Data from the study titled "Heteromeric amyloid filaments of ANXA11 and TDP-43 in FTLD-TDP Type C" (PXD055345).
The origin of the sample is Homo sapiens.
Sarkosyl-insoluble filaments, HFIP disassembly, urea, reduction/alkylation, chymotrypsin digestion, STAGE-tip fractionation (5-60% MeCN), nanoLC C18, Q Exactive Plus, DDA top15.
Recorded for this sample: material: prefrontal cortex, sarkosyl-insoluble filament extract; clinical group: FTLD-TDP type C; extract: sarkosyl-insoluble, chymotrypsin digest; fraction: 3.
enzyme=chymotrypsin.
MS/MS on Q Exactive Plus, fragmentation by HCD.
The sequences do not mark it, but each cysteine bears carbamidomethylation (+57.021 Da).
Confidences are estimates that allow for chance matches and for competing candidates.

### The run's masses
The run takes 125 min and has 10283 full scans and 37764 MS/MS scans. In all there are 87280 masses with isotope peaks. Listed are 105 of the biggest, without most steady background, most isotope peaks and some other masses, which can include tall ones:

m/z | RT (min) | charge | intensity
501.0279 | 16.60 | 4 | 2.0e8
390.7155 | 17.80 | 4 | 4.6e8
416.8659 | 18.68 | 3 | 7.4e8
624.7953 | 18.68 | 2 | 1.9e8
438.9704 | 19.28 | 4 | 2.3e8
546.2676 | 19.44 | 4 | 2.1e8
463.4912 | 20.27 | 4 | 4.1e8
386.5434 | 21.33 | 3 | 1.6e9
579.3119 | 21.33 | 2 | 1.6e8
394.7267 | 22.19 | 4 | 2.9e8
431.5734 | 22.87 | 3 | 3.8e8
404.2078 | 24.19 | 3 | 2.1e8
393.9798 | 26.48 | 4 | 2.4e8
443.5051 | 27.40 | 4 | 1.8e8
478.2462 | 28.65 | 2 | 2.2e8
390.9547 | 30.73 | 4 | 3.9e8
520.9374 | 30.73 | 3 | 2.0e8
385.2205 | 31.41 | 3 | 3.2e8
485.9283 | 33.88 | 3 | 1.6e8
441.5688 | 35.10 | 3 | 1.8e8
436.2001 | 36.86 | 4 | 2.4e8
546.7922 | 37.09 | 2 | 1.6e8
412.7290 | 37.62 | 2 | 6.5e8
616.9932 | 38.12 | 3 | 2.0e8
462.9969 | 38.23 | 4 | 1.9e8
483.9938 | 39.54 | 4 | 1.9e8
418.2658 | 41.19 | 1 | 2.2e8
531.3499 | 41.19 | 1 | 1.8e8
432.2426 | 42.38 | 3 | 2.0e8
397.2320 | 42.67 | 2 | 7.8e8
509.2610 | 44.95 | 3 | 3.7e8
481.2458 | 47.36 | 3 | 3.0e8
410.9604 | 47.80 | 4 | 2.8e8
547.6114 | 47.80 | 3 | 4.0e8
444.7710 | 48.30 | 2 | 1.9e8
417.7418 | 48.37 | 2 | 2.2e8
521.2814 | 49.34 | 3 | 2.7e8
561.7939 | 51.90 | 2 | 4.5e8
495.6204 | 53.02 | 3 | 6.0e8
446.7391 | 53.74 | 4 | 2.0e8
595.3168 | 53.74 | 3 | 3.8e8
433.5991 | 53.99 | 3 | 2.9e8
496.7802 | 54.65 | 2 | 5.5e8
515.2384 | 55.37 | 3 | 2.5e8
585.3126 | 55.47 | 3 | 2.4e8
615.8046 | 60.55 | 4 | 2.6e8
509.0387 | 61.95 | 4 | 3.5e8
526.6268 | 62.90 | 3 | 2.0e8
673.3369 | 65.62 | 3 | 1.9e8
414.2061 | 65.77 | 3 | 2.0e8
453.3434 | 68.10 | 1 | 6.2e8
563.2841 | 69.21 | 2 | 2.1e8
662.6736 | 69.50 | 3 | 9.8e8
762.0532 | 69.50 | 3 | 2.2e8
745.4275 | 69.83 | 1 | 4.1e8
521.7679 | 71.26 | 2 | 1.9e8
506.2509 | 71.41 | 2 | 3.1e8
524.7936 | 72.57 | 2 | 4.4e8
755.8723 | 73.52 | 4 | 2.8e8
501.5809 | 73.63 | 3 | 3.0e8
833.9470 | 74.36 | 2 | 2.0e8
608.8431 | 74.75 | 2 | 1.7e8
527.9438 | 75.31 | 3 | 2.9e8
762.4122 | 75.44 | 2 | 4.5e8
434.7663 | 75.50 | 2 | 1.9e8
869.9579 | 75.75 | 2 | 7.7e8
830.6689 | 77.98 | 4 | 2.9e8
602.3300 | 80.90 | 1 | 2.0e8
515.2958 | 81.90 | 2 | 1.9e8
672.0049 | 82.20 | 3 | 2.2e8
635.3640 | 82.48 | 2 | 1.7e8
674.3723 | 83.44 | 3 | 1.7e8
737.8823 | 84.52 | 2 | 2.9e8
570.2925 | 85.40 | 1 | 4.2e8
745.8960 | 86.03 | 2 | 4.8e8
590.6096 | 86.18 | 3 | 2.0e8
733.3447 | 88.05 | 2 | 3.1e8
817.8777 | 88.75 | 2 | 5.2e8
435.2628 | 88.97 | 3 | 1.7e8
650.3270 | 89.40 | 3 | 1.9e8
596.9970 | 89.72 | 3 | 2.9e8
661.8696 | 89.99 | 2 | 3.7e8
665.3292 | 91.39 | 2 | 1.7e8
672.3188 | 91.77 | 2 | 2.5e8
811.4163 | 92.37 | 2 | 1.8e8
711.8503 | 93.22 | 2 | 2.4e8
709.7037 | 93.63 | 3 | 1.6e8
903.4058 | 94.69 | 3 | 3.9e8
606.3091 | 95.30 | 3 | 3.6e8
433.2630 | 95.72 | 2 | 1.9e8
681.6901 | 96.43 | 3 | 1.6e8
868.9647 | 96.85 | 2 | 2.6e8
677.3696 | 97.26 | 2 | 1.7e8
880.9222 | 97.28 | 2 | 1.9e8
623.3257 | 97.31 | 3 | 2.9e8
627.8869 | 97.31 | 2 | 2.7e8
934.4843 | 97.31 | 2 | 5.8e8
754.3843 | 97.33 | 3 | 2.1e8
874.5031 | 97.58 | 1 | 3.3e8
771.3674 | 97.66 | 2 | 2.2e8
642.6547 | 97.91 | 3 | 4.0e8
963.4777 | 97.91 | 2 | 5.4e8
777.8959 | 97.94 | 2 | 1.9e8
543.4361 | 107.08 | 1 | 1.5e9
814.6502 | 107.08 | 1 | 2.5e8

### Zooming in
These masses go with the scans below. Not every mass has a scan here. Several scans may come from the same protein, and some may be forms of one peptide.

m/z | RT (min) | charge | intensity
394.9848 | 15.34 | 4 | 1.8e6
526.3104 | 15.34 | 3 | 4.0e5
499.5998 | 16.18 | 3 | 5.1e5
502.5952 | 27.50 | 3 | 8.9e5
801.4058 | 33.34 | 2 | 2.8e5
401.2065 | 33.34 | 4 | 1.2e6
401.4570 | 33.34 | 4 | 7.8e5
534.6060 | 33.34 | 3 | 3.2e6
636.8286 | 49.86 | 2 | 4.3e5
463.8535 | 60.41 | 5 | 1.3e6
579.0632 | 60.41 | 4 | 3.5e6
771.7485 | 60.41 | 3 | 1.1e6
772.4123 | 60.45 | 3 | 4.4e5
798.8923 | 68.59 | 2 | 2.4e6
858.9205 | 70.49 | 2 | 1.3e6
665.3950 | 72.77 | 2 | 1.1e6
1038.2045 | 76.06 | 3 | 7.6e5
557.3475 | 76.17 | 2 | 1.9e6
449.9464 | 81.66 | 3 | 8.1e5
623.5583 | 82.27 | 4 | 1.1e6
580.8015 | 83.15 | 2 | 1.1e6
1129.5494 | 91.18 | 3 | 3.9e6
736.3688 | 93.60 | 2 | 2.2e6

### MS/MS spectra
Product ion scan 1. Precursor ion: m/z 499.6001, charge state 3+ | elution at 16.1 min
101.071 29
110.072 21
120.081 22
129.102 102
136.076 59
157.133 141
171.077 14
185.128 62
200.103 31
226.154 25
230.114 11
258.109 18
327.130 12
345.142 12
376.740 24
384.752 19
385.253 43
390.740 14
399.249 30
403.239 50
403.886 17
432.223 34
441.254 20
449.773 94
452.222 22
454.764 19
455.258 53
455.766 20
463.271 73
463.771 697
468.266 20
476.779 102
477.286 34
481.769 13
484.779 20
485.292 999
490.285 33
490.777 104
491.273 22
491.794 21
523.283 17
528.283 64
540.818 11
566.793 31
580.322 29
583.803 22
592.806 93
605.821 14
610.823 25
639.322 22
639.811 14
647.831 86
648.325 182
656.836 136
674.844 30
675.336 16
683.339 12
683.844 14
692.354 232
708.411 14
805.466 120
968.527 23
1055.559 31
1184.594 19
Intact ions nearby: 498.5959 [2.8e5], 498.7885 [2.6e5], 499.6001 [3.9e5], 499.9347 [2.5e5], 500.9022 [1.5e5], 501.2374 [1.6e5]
Best match: LAQESYPKKRNY (99%)
Peak assignments: 101.071 imm(Q), 136.076 imm(Y), 157.133 a2, 185.128 b2, 327.130 internal QES-H2O, 345.142 internal QES, 403.239 y6++, 452.222 y3, 523.283 b9++, 528.283 y8++, 580.322 y4, 583.803 y9-H2O++, 592.806 y9++, 647.831 y10-H2O++, 648.325 y10-NH3++, 656.836 y10++, 683.339 y11-H2O++, 683.844 y11-NH3++, 692.354 y11++, 708.411 y5, 805.466 y6, 968.527 y7, 1055.559 y8, 1184.594 y9

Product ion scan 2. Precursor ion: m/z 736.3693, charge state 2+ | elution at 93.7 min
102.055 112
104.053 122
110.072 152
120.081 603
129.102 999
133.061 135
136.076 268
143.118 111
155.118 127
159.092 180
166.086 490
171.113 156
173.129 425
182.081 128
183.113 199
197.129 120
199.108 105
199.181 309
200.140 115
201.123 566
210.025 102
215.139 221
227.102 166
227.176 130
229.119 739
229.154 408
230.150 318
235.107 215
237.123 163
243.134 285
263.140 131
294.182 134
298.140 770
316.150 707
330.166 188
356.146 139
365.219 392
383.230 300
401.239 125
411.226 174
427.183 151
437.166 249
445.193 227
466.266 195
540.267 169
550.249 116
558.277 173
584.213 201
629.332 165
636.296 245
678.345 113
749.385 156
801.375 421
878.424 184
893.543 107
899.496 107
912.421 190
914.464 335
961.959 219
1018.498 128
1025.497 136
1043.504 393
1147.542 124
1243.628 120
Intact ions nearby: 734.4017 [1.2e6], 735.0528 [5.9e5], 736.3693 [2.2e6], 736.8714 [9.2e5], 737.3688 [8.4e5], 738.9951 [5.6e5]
Best match: LDSIELGDYTKAF (99%)
Peak assignments: 102.055 imm(E), 120.081 imm(F), 136.076 imm(Y), 143.118 internal LG-CO, 166.086 y1, 171.113 internal LG, 200.140 internal KA, 201.123 a2, 215.139 internal IE-CO, 229.119 b2, 230.150 internal TK, 237.123 y2, 243.134 internal IE, 298.140 b3-H2O, 316.150 b3, 330.166 internal SIE, 365.219 y3, 411.226 b4-H2O, 437.166 internal GDYT, 445.193 internal DSIE, 466.266 y4, 540.267 b5-H2O, 558.277 b5, 629.332 y5, 801.375 y7, 914.464 y8, 1025.497 y9-H2O, 1043.504 y9, 1243.628 y11

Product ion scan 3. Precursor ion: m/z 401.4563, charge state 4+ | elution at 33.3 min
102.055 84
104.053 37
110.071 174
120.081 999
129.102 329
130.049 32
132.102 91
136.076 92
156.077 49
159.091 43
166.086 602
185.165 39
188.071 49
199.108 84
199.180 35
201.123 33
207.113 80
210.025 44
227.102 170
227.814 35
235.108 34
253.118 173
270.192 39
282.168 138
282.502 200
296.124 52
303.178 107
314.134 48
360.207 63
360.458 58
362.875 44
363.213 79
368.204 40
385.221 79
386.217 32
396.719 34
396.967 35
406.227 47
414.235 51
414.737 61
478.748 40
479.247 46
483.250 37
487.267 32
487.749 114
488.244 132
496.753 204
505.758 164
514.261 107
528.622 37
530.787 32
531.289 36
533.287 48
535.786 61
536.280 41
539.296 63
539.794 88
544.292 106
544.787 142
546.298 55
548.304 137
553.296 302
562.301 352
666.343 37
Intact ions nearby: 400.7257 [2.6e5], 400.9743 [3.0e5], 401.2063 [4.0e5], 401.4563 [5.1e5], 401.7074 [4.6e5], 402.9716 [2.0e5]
Best match: QARKGGHSSTLPESF at M+1 (90%)
Peak assignments: 102.055 imm(E), 110.071 imm(H), 120.081 imm(F), 166.086 y1, 199.108 internal PE-CO, 227.102 internal PE, 235.108 y2-H2O, 253.118 y2, 296.124 internal PES-H2O, 314.134 internal PES, 368.204 b7++, 496.753 b10-H2O++, 505.758 b10++, 553.296 b11-H2O++, 562.301 b11++, 666.343 b13-H2O++

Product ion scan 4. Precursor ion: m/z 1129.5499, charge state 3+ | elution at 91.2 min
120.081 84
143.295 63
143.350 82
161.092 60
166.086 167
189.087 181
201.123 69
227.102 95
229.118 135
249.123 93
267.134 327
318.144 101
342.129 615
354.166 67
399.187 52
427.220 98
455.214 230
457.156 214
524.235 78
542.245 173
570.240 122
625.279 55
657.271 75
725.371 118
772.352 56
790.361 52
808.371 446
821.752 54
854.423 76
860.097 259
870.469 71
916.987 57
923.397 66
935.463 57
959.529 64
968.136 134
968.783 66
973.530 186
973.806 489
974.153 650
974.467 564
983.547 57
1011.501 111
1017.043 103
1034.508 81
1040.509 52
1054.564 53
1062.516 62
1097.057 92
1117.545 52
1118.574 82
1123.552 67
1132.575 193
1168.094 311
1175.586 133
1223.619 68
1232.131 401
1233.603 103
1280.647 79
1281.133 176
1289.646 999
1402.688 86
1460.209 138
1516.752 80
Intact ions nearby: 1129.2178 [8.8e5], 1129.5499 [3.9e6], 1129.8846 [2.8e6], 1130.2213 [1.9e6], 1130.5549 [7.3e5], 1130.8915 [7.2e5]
Best match: IDATNKNIIAEHEIRNISCAAQDPEDLSTF at M+1 (99%)
Peak assignments: 120.081 imm(F), 161.092 internal ST-CO, 166.086 y1, 189.087 internal ST, 201.123 a2, 227.102 internal PE, 229.118 b2, 249.123 y2-H2O, 267.134 y2, 342.129 internal DPE, 354.166 y3, 427.220 b8-NH3++, 455.214 internal PEDL, 457.156 internal DPED, 542.245 internal PEDLS, 725.371 b13++, 790.361 y7-H2O, 808.371 y7, 870.469 b8, 916.987 b16++, 923.397 y8, 973.530 b17++, 983.547 b9, 1017.043 b18++, 1097.057 b19++, 1132.575 b20++, 1168.094 b21++, 1223.619 b22-NH3++, 1232.131 b22++, 1281.133 b23-NH3++, 1289.646 b23++, 1402.688 b25++, 1460.209 b26++, 1516.752 b27++

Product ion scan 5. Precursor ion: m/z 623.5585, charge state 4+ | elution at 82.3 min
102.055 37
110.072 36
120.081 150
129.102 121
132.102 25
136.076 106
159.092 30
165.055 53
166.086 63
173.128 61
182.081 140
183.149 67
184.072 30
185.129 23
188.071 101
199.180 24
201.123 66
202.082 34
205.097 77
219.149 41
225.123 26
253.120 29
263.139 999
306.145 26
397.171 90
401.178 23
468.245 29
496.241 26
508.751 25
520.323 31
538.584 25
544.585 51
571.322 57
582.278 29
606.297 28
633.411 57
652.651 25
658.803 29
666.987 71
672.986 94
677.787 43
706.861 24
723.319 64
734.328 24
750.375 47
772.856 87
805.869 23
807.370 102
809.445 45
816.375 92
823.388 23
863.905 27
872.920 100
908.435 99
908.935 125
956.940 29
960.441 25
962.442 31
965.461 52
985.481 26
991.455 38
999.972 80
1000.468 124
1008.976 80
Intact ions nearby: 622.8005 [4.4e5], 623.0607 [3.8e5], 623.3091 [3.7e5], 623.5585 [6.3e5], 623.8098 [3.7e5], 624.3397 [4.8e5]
Best match: GKREQCEKGQDEVSLANSPLPF at M+2 (99%)
Peak assignments: 102.055 imm(E), 120.081 imm(F), 166.086 y1, 173.128 internal SL-CO, 184.072 internal NS-H2O, 185.129 internal LA, 201.123 internal SL, 202.082 internal NS, 263.139 y2, 508.751 b8++, 544.585 b14+++, 582.278 b15+++, 658.803 b11++, 672.986 b18+++, 723.319 b12++, 772.856 b13++, 807.370 b14-H2O++, 816.375 b14++, 863.905 b15-H2O++, 872.920 b15++, 908.435 b16++, 908.935 b16++ M+1, 956.940 b17-NH3++, 965.461 b17++, 999.972 b18-H2O++, 1000.468 b18-NH3++, 1008.976 b18++

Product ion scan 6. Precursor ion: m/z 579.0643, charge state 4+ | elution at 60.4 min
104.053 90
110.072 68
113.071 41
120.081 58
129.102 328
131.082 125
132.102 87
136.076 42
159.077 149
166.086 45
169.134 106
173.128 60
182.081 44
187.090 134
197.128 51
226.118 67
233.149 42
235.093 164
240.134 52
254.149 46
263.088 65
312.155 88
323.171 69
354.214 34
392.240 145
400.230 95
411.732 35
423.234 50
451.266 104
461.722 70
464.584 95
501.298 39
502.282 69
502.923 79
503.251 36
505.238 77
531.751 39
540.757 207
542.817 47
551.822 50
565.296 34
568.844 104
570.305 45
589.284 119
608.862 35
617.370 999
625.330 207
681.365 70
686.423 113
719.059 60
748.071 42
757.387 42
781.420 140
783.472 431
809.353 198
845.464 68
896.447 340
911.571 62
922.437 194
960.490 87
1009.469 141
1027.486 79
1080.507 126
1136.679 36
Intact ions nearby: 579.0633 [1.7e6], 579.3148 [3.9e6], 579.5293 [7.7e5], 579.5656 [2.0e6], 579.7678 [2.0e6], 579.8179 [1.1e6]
Best match: ASLGDRLHDDPPQKPPRSITL (99%)
Peak assignments: 110.072 imm(H), 131.082 a2, 132.102 y1, 159.077 b2, 226.118 internal PQ, 233.149 y2, 254.149 b3-H2O, 323.171 internal PPQ, 354.214 internal PQK, 392.240 y7++, 451.266 internal PPQK, 531.751 b10-H2O++, 540.757 b10++, 568.844 y10++, 589.284 b11++, 608.862 y11-NH3++, 617.370 y11++, 681.365 y18+++, 686.423 y6, 719.059 y19+++, 748.071 y20+++, 783.472 y7, 911.571 y8, 1080.507 b10, 1136.679 y10

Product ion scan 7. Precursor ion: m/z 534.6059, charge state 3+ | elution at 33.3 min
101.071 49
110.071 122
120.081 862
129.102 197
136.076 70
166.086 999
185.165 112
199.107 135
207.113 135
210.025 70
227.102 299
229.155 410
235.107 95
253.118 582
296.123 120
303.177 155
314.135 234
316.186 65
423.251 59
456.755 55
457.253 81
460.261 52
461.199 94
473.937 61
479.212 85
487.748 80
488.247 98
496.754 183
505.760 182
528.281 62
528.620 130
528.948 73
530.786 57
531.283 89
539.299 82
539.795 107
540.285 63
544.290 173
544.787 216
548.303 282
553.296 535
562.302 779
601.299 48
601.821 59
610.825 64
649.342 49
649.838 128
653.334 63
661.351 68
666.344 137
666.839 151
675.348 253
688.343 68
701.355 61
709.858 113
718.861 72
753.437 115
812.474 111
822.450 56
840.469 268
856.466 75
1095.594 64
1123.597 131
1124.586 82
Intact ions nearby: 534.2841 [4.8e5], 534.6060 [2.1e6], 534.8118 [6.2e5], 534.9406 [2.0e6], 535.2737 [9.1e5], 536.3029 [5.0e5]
Best match: QARKGGHSSTLPESF (90%)
Peak assignments: 101.071 a1, 110.071 imm(H), 120.081 imm(F), 166.086 y1, 199.107 internal PE-CO, 227.102 internal PE, 235.107 y2-H2O, 253.118 y2, 296.123 internal PES-H2O, 314.135 internal PES, 461.199 y4-H2O, 479.212 y4, 496.754 b10-H2O++, 505.760 b10++, 553.296 b11-H2O++, 562.302 b11++, 601.821 b12-H2O++, 610.825 b12++, 666.344 b13-H2O++, 666.839 b13-NH3++, 675.348 b13++, 709.858 b14-H2O++, 718.861 b14++, 1095.594 a11, 1123.597 b11

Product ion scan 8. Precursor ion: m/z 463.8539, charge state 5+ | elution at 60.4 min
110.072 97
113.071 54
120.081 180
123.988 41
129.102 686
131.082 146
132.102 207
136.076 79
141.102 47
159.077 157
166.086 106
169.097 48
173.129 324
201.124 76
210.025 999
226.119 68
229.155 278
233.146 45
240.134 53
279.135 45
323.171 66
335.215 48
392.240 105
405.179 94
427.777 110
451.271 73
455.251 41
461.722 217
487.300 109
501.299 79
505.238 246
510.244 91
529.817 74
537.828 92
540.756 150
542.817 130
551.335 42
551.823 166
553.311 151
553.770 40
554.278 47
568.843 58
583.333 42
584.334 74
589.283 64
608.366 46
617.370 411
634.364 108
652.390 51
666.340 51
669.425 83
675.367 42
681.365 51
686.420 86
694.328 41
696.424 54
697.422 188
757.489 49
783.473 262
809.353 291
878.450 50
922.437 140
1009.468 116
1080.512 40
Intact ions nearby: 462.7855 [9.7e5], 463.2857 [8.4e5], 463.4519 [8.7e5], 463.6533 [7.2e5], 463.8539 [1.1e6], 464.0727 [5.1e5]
Best match: ASLGDRLHDDPPQKPPRSITL at M+2 (90%)
Peak assignments: 110.072 imm(H), 131.082 a2, 132.102 y1, 159.077 b2, 323.171 internal PPQ, 392.240 y7++, 540.756 b10++, 551.335 internal PPRSI, 568.843 y10++, 589.283 b11++, 608.366 y11-H2O++, 617.370 y11++, 681.365 y18+++, 686.420 y6, 783.473 y7, 1080.512 b10

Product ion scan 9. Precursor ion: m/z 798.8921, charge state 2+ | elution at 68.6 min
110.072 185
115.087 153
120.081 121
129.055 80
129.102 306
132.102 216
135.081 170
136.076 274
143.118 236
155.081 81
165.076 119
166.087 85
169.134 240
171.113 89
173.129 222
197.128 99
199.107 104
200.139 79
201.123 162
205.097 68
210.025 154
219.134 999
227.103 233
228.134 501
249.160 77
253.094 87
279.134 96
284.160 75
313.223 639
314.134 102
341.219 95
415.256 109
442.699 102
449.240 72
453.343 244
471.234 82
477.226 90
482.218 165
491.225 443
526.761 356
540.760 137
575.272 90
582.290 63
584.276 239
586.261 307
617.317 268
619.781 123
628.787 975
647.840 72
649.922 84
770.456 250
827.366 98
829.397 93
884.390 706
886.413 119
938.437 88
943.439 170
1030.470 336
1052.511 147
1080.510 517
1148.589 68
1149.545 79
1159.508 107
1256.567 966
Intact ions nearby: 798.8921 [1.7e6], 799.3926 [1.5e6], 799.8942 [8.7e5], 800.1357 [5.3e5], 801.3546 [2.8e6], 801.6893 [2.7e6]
Best match: LGGIPESGGPDARQGW (99%)
Peak assignments: 143.118 a2, 171.113 b2, 200.139 a3, 205.097 y1, 228.134 b3, 313.223 a4, 314.134 internal PES, 341.219 b4, 471.234 internal DARQ, 617.317 y5, 619.781 y12-H2O++, 628.787 y12++, 829.397 y7, 886.413 y8, 943.439 y9, 1030.470 y10, 1159.508 y11, 1256.567 y12

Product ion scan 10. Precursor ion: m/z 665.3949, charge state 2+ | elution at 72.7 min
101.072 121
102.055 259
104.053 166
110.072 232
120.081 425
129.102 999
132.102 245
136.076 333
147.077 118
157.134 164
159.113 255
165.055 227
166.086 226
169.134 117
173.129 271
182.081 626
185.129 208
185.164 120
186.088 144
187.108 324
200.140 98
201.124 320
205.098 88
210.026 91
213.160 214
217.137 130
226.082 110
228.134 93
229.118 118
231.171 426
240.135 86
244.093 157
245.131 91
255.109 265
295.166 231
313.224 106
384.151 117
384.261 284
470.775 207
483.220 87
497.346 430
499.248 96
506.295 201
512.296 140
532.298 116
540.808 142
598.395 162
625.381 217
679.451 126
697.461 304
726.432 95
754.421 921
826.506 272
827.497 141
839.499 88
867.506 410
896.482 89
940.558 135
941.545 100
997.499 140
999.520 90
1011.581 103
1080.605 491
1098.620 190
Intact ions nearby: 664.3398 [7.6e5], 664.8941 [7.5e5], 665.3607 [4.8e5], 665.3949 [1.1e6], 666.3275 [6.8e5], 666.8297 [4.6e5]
Best match: LAKAITVENASVL at M+1 (99%)
Peak assignments: 102.055 imm(E), 132.102 y1, 157.134 a2, 185.129 b2, 213.160 y2-H2O, 231.171 y2, 313.224 b3, 384.261 b4, 470.775 b9++, 497.346 b5, 506.295 b10++, 540.808 b11-H2O++, 598.395 b6, 679.451 b7-H2O, 697.461 b7, 826.506 b8, 940.558 b9, 1011.581 b10, 1080.605 b11-H2O, 1098.620 b11

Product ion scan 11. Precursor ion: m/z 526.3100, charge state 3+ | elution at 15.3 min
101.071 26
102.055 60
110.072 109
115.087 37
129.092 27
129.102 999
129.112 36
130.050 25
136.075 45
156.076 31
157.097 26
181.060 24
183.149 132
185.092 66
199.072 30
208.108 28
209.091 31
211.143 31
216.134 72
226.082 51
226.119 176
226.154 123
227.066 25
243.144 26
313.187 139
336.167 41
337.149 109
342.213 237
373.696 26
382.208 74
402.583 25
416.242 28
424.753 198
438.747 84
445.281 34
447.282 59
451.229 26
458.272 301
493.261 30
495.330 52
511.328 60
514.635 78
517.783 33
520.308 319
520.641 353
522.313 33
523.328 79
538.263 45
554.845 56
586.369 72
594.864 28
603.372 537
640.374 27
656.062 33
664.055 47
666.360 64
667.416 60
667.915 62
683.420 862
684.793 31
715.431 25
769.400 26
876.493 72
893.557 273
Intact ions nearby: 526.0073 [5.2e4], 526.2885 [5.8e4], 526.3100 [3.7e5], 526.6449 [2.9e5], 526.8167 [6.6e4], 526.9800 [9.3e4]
Best match: ENKPSKPIPKPRVS (99%)
Peak assignments: 102.055 a1, 129.112 imm(R), 157.097 internal PS-CO, 183.149 internal PI-CO, 185.092 internal PS, 211.143 internal PI, 216.134 internal SK, 226.082 b2-H2O, 226.119 b4-H2O++, 226.154 internal KP, 227.066 b2-NH3, 243.144 internal NK, 313.187 internal KPS, 342.213 y6++, 382.208 b7-H2O++, 402.583 y11+++, 438.747 b8-H2O++, 445.281 y12+++, 447.282 y8++, 451.229 b4-H2O, 458.272 y4, 511.328 y9++, 520.308 precursor-H2O+++, 520.641 precursor-H2O+++ M+1, 538.263 b5-H2O, 554.845 y10++, 586.369 y5, 594.864 y11-NH3++, 603.372 y11++, 666.360 b6-H2O, 667.416 y12++, 667.915 y12++ M+1, 683.420 y6, 715.431 y13-H2O++, 876.493 b8-H2O, 893.557 y8

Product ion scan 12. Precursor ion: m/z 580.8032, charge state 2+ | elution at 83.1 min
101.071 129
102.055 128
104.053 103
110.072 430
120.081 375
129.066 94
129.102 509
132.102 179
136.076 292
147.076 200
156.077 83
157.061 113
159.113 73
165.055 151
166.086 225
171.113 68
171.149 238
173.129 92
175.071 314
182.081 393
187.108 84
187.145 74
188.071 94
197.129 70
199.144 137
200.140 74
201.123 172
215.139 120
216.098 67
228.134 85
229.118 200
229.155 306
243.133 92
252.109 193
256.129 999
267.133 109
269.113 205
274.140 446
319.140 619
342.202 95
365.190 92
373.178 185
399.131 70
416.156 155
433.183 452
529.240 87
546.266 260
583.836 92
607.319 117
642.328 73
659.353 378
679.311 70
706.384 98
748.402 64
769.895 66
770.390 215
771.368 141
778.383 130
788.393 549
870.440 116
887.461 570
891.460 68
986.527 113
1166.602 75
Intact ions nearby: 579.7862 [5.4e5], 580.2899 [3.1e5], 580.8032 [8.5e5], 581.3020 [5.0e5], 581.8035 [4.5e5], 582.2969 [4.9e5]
Best match: SSVVELINHY (99%)
Peak assignments: 102.055 imm(E), 110.072 imm(H), 136.076 imm(Y), 147.076 a2, 157.061 b2-H2O, 159.113 internal SV-CO, 171.149 internal VV-CO, 175.071 b2, 182.081 y1, 187.108 internal SV, 199.144 internal VV, 200.140 internal IN-CO, 201.123 internal VE-CO, 215.139 internal EL-CO, 228.134 internal IN, 229.118 internal VE, 243.133 internal EL, 252.109 internal NH, 256.129 b3-H2O, 274.140 b3, 319.140 y2, 342.202 internal VEL, 365.190 internal INH, 416.156 y3-NH3, 433.183 y3, 529.240 y4-NH3, 546.266 y4, 642.328 y5-NH3, 659.353 y5, 770.390 y6-H2O, 771.368 y6-NH3, 788.393 y6, 870.440 y7-NH3, 887.461 y7, 986.527 y8

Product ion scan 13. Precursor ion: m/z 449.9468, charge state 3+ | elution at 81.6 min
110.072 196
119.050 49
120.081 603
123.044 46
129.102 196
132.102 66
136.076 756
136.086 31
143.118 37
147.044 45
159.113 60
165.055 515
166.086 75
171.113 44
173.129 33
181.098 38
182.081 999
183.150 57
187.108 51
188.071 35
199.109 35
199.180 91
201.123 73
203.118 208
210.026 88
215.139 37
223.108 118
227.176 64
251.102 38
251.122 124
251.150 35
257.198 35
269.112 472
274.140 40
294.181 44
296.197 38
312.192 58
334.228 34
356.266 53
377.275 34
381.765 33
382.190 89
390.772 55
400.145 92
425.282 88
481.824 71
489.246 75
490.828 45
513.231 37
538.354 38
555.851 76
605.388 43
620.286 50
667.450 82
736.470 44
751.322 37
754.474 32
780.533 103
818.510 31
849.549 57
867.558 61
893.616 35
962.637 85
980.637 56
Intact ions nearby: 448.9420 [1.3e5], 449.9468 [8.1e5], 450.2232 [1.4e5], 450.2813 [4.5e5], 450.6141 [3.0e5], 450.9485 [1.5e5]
Best match: KKVPTIILSVSY (99%)
Peak assignments: 129.102 b2++, 136.076 imm(Y), 159.113 internal SV-CO, 171.113 internal PT-CO, 173.129 internal LS-CO, 181.098 internal PT-H2O, 182.081 y1, 187.108 internal SV, 199.109 internal PT, 199.180 internal II-CO, 201.123 internal LS, 215.139 internal TI, 227.176 internal II, 251.102 y2-H2O, 257.198 b2, 269.112 y2, 274.140 internal SVS, 294.181 internal PTI-H2O, 312.192 internal PTI, 334.228 b6++, 356.266 b3, 381.765 b7-H2O++, 390.772 b7++, 481.824 b9-H2O++, 490.828 b9++, 667.450 b6, 780.533 b7, 893.616 b8, 962.637 b9-H2O

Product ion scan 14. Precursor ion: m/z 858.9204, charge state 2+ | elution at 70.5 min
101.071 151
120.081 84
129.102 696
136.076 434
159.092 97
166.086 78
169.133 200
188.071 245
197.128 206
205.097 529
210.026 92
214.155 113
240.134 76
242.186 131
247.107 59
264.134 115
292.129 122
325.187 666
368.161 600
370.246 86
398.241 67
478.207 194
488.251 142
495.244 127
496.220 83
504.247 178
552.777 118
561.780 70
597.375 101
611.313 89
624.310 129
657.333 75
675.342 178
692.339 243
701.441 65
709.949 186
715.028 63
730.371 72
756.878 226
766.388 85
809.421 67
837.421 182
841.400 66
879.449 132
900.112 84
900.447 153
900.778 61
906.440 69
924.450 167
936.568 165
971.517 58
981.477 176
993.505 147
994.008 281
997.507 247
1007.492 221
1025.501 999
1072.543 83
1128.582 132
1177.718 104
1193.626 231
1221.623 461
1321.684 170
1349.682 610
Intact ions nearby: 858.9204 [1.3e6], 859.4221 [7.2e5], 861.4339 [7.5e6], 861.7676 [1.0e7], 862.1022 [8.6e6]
Best match: RPPNEATASTPVQYW (99%)
Peak assignments: 101.071 imm(Q), 136.076 imm(Y), 159.092 imm(W), 169.133 internal PV-CO, 197.128 internal PV, 205.097 y1, 264.134 internal QY-CO, 292.129 internal QY, 325.187 internal PVQ, 368.161 y2, 478.207 y3-H2O, 488.251 internal PVQY, 496.220 y3, 504.247 b10-H2O++, 552.777 b11-H2O++, 561.780 b11++, 611.313 b12++, 675.342 b13++, 692.339 y5, 756.878 b14++, 766.388 b7, 837.421 b8, 906.440 b9-H2O, 924.450 b9, 997.507 a10, 1007.492 b10-H2O, 1025.501 b10, 1193.626 a12, 1221.623 b12, 1321.684 a13, 1349.682 b13

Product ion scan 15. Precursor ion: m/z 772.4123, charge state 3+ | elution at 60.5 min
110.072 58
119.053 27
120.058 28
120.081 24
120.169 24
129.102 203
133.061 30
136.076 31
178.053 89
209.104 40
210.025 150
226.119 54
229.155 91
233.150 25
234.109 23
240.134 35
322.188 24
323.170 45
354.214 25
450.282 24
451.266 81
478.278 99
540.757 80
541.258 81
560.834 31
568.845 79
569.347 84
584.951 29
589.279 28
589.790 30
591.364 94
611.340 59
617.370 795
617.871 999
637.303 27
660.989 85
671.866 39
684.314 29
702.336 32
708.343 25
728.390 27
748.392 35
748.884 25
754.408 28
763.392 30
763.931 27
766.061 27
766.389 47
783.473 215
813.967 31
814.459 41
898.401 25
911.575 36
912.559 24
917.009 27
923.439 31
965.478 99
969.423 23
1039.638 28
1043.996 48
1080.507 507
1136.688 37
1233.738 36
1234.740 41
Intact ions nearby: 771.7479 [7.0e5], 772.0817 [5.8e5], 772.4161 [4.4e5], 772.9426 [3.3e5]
Best match: ASLGDRLHDDPPQKPPRSITL at M+2 (90%)
Peak assignments: 110.072 imm(H), 233.150 y2, 323.170 internal PPQ, 354.214 internal PQK, 451.266 internal PPQK, 540.757 b10++, 541.258 b10++ M+1, 568.845 y10++, 569.347 y10++ M+1, 589.279 b11++, 617.370 y11++, 617.871 y11++ M+1, 766.061 precursor-NH3+++, 766.389 precursor-NH3+++ M+1, 783.473 y7, 911.575 y8, 965.478 b9, 1039.638 y9, 1080.507 b10, 1136.688 y10, 1233.738 y11, 1234.740 y11 M+1

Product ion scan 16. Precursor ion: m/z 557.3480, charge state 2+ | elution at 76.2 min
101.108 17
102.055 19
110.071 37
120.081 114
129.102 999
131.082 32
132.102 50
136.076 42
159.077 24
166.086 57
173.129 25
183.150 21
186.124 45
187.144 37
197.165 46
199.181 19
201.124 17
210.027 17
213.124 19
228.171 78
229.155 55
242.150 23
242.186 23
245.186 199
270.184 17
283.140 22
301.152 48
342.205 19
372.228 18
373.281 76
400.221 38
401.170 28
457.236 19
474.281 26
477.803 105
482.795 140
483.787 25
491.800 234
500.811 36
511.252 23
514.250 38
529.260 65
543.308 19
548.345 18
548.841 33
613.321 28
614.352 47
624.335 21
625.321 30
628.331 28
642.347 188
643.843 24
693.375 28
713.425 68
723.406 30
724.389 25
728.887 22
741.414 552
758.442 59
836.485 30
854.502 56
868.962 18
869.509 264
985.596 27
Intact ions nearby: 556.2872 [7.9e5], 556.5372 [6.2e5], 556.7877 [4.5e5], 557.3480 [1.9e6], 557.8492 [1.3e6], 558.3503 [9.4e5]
Best match: KGDVEIVKIL (99%)
Peak assignments: 101.108 a1, 102.055 imm(E), 132.102 y1, 186.124 b2, 228.171 internal VK, 242.186 internal KI, 245.186 y2, 283.140 b3-H2O, 301.152 b3, 342.205 internal VEI, 373.281 y3, 400.221 b4, 401.170 internal GDVE, 482.795 b9-H2O++, 491.800 b9++, 511.252 b5-H2O, 529.260 b5, 548.345 precursor-H2O++, 614.352 a6, 624.335 b6-H2O, 625.321 b6-NH3, 642.347 b6, 713.425 a7, 723.406 b7-H2O, 724.389 b7-NH3, 741.414 b7, 869.509 b8, 985.596 y9

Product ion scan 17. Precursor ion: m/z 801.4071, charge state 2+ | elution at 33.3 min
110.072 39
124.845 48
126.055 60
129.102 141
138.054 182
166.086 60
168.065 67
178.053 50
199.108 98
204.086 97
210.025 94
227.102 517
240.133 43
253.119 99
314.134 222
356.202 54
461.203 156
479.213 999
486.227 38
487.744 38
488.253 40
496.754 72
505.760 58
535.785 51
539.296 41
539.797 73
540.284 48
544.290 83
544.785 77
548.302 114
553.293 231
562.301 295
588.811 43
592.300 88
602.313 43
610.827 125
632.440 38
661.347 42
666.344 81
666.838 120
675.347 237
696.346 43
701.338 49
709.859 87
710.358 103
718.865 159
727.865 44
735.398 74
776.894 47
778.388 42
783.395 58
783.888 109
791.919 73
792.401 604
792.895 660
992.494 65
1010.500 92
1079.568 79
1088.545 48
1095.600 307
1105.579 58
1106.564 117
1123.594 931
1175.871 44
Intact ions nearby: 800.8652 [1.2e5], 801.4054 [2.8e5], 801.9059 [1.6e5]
Same neutral mass as scan 7, at another charge and at about the same time. Shared peaks include that scan's b11, b11++, b12++, b13++, b14++, y1, y2 and y4.
Best match: QARKGGHSSTLPESF (99%)
Peak assignments: 110.072 imm(H), 166.086 y1, 199.108 internal PE-CO, 227.102 internal PE, 253.119 y2, 314.134 internal PES, 356.202 b3, 461.203 y4-H2O, 479.213 y4, 496.754 b10-H2O++, 505.760 b10++, 553.293 b11-H2O++, 562.301 b11++, 592.300 y5, 602.313 b12-NH3++, 610.827 b12++, 666.344 b13-H2O++, 666.838 b13-NH3++, 675.347 b13++, 709.859 b14-H2O++, 710.358 b14-NH3++, 718.865 b14++, 735.398 b7, 792.401 precursor-H2O++, 792.895 precursor-NH3++, 992.494 b10-H2O, 1010.500 b10, 1095.600 a11, 1105.579 b11-H2O, 1106.564 b11-NH3, 1123.594 b11

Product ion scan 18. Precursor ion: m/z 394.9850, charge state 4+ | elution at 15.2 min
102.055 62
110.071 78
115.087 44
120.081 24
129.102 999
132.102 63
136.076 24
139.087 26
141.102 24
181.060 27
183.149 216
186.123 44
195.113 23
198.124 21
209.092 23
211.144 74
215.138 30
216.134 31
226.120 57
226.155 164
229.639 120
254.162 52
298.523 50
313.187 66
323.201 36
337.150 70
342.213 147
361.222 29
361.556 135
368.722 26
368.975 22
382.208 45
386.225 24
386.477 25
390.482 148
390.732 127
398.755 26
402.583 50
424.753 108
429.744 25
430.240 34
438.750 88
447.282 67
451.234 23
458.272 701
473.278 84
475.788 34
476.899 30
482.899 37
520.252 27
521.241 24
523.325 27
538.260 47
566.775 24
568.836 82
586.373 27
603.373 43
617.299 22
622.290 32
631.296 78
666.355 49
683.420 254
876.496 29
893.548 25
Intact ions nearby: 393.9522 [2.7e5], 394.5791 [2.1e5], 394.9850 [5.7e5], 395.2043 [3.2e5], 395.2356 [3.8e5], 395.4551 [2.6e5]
The same neutral mass as scan 11, at another charge and at about the same time. The peaks in common include that scan's y4, y5, y6, y6++, y8, y8++, y11++ and y11+++.
Best match: ENKPSKPIPKPRVS (99%)
Peak assignments: 102.055 a1, 183.149 internal PI-CO, 198.124 internal SK-H2O, 211.144 internal PI, 216.134 internal SK, 226.120 b4-H2O++, 226.155 internal KP, 229.639 y4++, 254.162 internal PR, 298.523 y8+++, 313.187 internal KPS, 342.213 y6++, 361.222 y3, 382.208 b7-H2O++, 390.482 precursor-H2O++++, 390.732 precursor-H2O++++ M+1, 398.755 y7++, 402.583 y11+++, 438.750 b8-H2O++, 447.282 y8++, 451.234 b4-H2O, 458.272 y4, 523.325 internal PSKPI, 538.260 b5-H2O, 586.373 y5, 603.373 y11++, 666.355 b6-H2O, 683.420 y6, 876.496 b8-H2O, 893.548 y8

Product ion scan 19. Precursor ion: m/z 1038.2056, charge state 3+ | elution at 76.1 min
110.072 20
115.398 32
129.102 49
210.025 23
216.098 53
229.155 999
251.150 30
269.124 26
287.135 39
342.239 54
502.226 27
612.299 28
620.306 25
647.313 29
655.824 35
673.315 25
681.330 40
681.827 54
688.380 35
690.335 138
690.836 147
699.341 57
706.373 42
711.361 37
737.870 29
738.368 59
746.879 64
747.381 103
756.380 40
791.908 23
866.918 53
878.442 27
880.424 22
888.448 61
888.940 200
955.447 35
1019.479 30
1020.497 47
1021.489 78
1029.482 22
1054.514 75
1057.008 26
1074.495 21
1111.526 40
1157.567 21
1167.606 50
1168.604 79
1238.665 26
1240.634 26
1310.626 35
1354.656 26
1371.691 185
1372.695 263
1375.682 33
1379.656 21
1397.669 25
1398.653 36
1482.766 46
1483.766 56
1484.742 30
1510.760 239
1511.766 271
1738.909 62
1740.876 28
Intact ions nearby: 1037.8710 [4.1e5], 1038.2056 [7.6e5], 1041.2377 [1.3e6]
Best match: not identified

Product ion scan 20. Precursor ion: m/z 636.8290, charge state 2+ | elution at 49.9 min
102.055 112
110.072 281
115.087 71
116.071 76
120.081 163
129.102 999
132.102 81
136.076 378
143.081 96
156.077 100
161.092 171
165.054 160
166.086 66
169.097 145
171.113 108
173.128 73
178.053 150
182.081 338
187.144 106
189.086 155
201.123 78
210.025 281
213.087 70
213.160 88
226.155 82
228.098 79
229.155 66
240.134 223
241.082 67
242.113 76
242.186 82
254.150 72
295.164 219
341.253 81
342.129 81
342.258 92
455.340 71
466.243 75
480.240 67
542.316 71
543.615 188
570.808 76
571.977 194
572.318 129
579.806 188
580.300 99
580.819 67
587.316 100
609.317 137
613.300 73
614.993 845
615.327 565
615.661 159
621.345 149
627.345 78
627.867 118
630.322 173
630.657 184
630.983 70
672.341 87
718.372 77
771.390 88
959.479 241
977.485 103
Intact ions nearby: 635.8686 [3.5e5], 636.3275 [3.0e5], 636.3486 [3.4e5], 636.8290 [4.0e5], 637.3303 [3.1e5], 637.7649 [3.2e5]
Best match: STSNKSLTGTLY at M+1 (85%); alternatively something else (15%)
Peak assignments: 136.076 imm(Y), 161.092 a2, 182.081 y1, 189.086 b2, 295.164 y2, 480.240 b10-H2O++, 718.372 b7, 959.479 b10-H2O, 977.485 b10

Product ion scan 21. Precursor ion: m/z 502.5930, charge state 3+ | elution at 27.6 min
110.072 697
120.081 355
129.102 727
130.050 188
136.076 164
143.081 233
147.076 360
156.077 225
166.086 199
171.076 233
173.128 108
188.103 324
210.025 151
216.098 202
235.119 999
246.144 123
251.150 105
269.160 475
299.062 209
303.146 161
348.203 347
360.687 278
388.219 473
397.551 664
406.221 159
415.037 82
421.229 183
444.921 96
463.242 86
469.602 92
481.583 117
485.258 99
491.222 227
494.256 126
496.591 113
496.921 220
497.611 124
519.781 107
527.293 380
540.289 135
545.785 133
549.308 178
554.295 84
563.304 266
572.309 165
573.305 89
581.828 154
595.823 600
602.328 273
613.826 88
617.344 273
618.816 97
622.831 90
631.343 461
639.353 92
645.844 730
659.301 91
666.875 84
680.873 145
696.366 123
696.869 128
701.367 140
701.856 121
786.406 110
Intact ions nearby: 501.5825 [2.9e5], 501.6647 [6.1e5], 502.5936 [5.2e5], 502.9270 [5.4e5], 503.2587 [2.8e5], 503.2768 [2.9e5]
Best match: NTSIVRDTKTSHF (99%)
Peak assignments: 110.072 imm(H), 120.081 imm(F), 166.086 y1, 188.103 a2, 216.098 b2, 303.146 y2, 360.687 y6++, 491.222 y4, 496.591 precursor-H2O+++, 496.921 precursor-NH3+++, 545.785 y9++, 602.328 b11++, 645.844 y11++, 696.366 y12++, 696.869 y12++ M+1, 786.406 b7

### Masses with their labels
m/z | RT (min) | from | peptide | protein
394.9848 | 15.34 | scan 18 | ENKPSKPIPKPRVS | ANKS1B
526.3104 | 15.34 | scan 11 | ENKPSKPIPKPRVS | ANKS1B
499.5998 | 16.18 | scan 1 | LAQESYPKKRNY | ANKS1B
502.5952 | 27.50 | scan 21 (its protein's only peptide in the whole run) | NTSIVRDTKTSHF | DNAJC11 (rests on one peptide)
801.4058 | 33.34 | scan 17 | QARKGGHSSTLPESF | ANKS1B
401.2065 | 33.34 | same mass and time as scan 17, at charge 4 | QARKGGHSSTLPESF | ANKS1B
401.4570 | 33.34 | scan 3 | QARKGGHSSTLPESF at M+1 | ANKS1B
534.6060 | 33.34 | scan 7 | QARKGGHSSTLPESF | ANKS1B
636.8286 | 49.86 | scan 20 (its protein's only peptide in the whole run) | STSNKSLTGTLY at M+1 | MTMR6 (rests on one peptide)
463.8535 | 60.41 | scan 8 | ASLGDRLHDDPPQKPPRSITL at M+2 | ANKS1B
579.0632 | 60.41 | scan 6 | ASLGDRLHDDPPQKPPRSITL | ANKS1B
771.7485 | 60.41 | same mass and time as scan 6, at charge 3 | ASLGDRLHDDPPQKPPRSITL | ANKS1B
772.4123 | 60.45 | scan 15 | ASLGDRLHDDPPQKPPRSITL at M+2 | ANKS1B
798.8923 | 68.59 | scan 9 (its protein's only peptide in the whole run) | LGGIPESGGPDARQGW | NRM (rests on one peptide)
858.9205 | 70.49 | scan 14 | RPPNEATASTPVQYW | ANKS1B
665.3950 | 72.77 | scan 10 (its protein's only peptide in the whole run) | LAKAITVENASVL at M+1 | MTMR6 (rests on one peptide)
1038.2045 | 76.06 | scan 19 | no label | -
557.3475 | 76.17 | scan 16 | KGDVEIVKIL | ANKS1B
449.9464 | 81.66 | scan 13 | KKVPTIILSVSY | ANKS1B
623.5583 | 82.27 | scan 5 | GKREQCEKGQDEVSLANSPLPF at M+2 | ANKS1B
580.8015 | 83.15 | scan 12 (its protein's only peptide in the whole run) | SSVVELINHY | PIK3R1 (rests on one peptide)
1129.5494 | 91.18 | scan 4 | IDATNKNIIAEHEIRNISCAAQDPEDLSTF at M+1 | ANKS1B
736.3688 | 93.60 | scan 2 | LDSIELGDYTKAF | ANKS1B

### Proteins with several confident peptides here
- Scans 1, 2, 3, 4, 5, 6, 7, 8, 11, 13, 14, 15, 16, 17 and 18: 10 peptides of Ankyrin repeat and sterile alpha motif domain-containing protein 1B (ANKS1B, Q7Z6G8). These scans cover residues 102-111, 422-433, 627-648, 893-905, 941-961, 1034-1048, 1100-1111, 1117-1146 and 1191-1219 of its 1248 residues.
- Scans 10 and 20: 2 peptides of Phosphatidylinositol-3,5-bisphosphate 3-phosphatase MTMR6 (MTMR6, Q9Y217). These scans cover residues 19-30 and 321-333 of its 621 residues.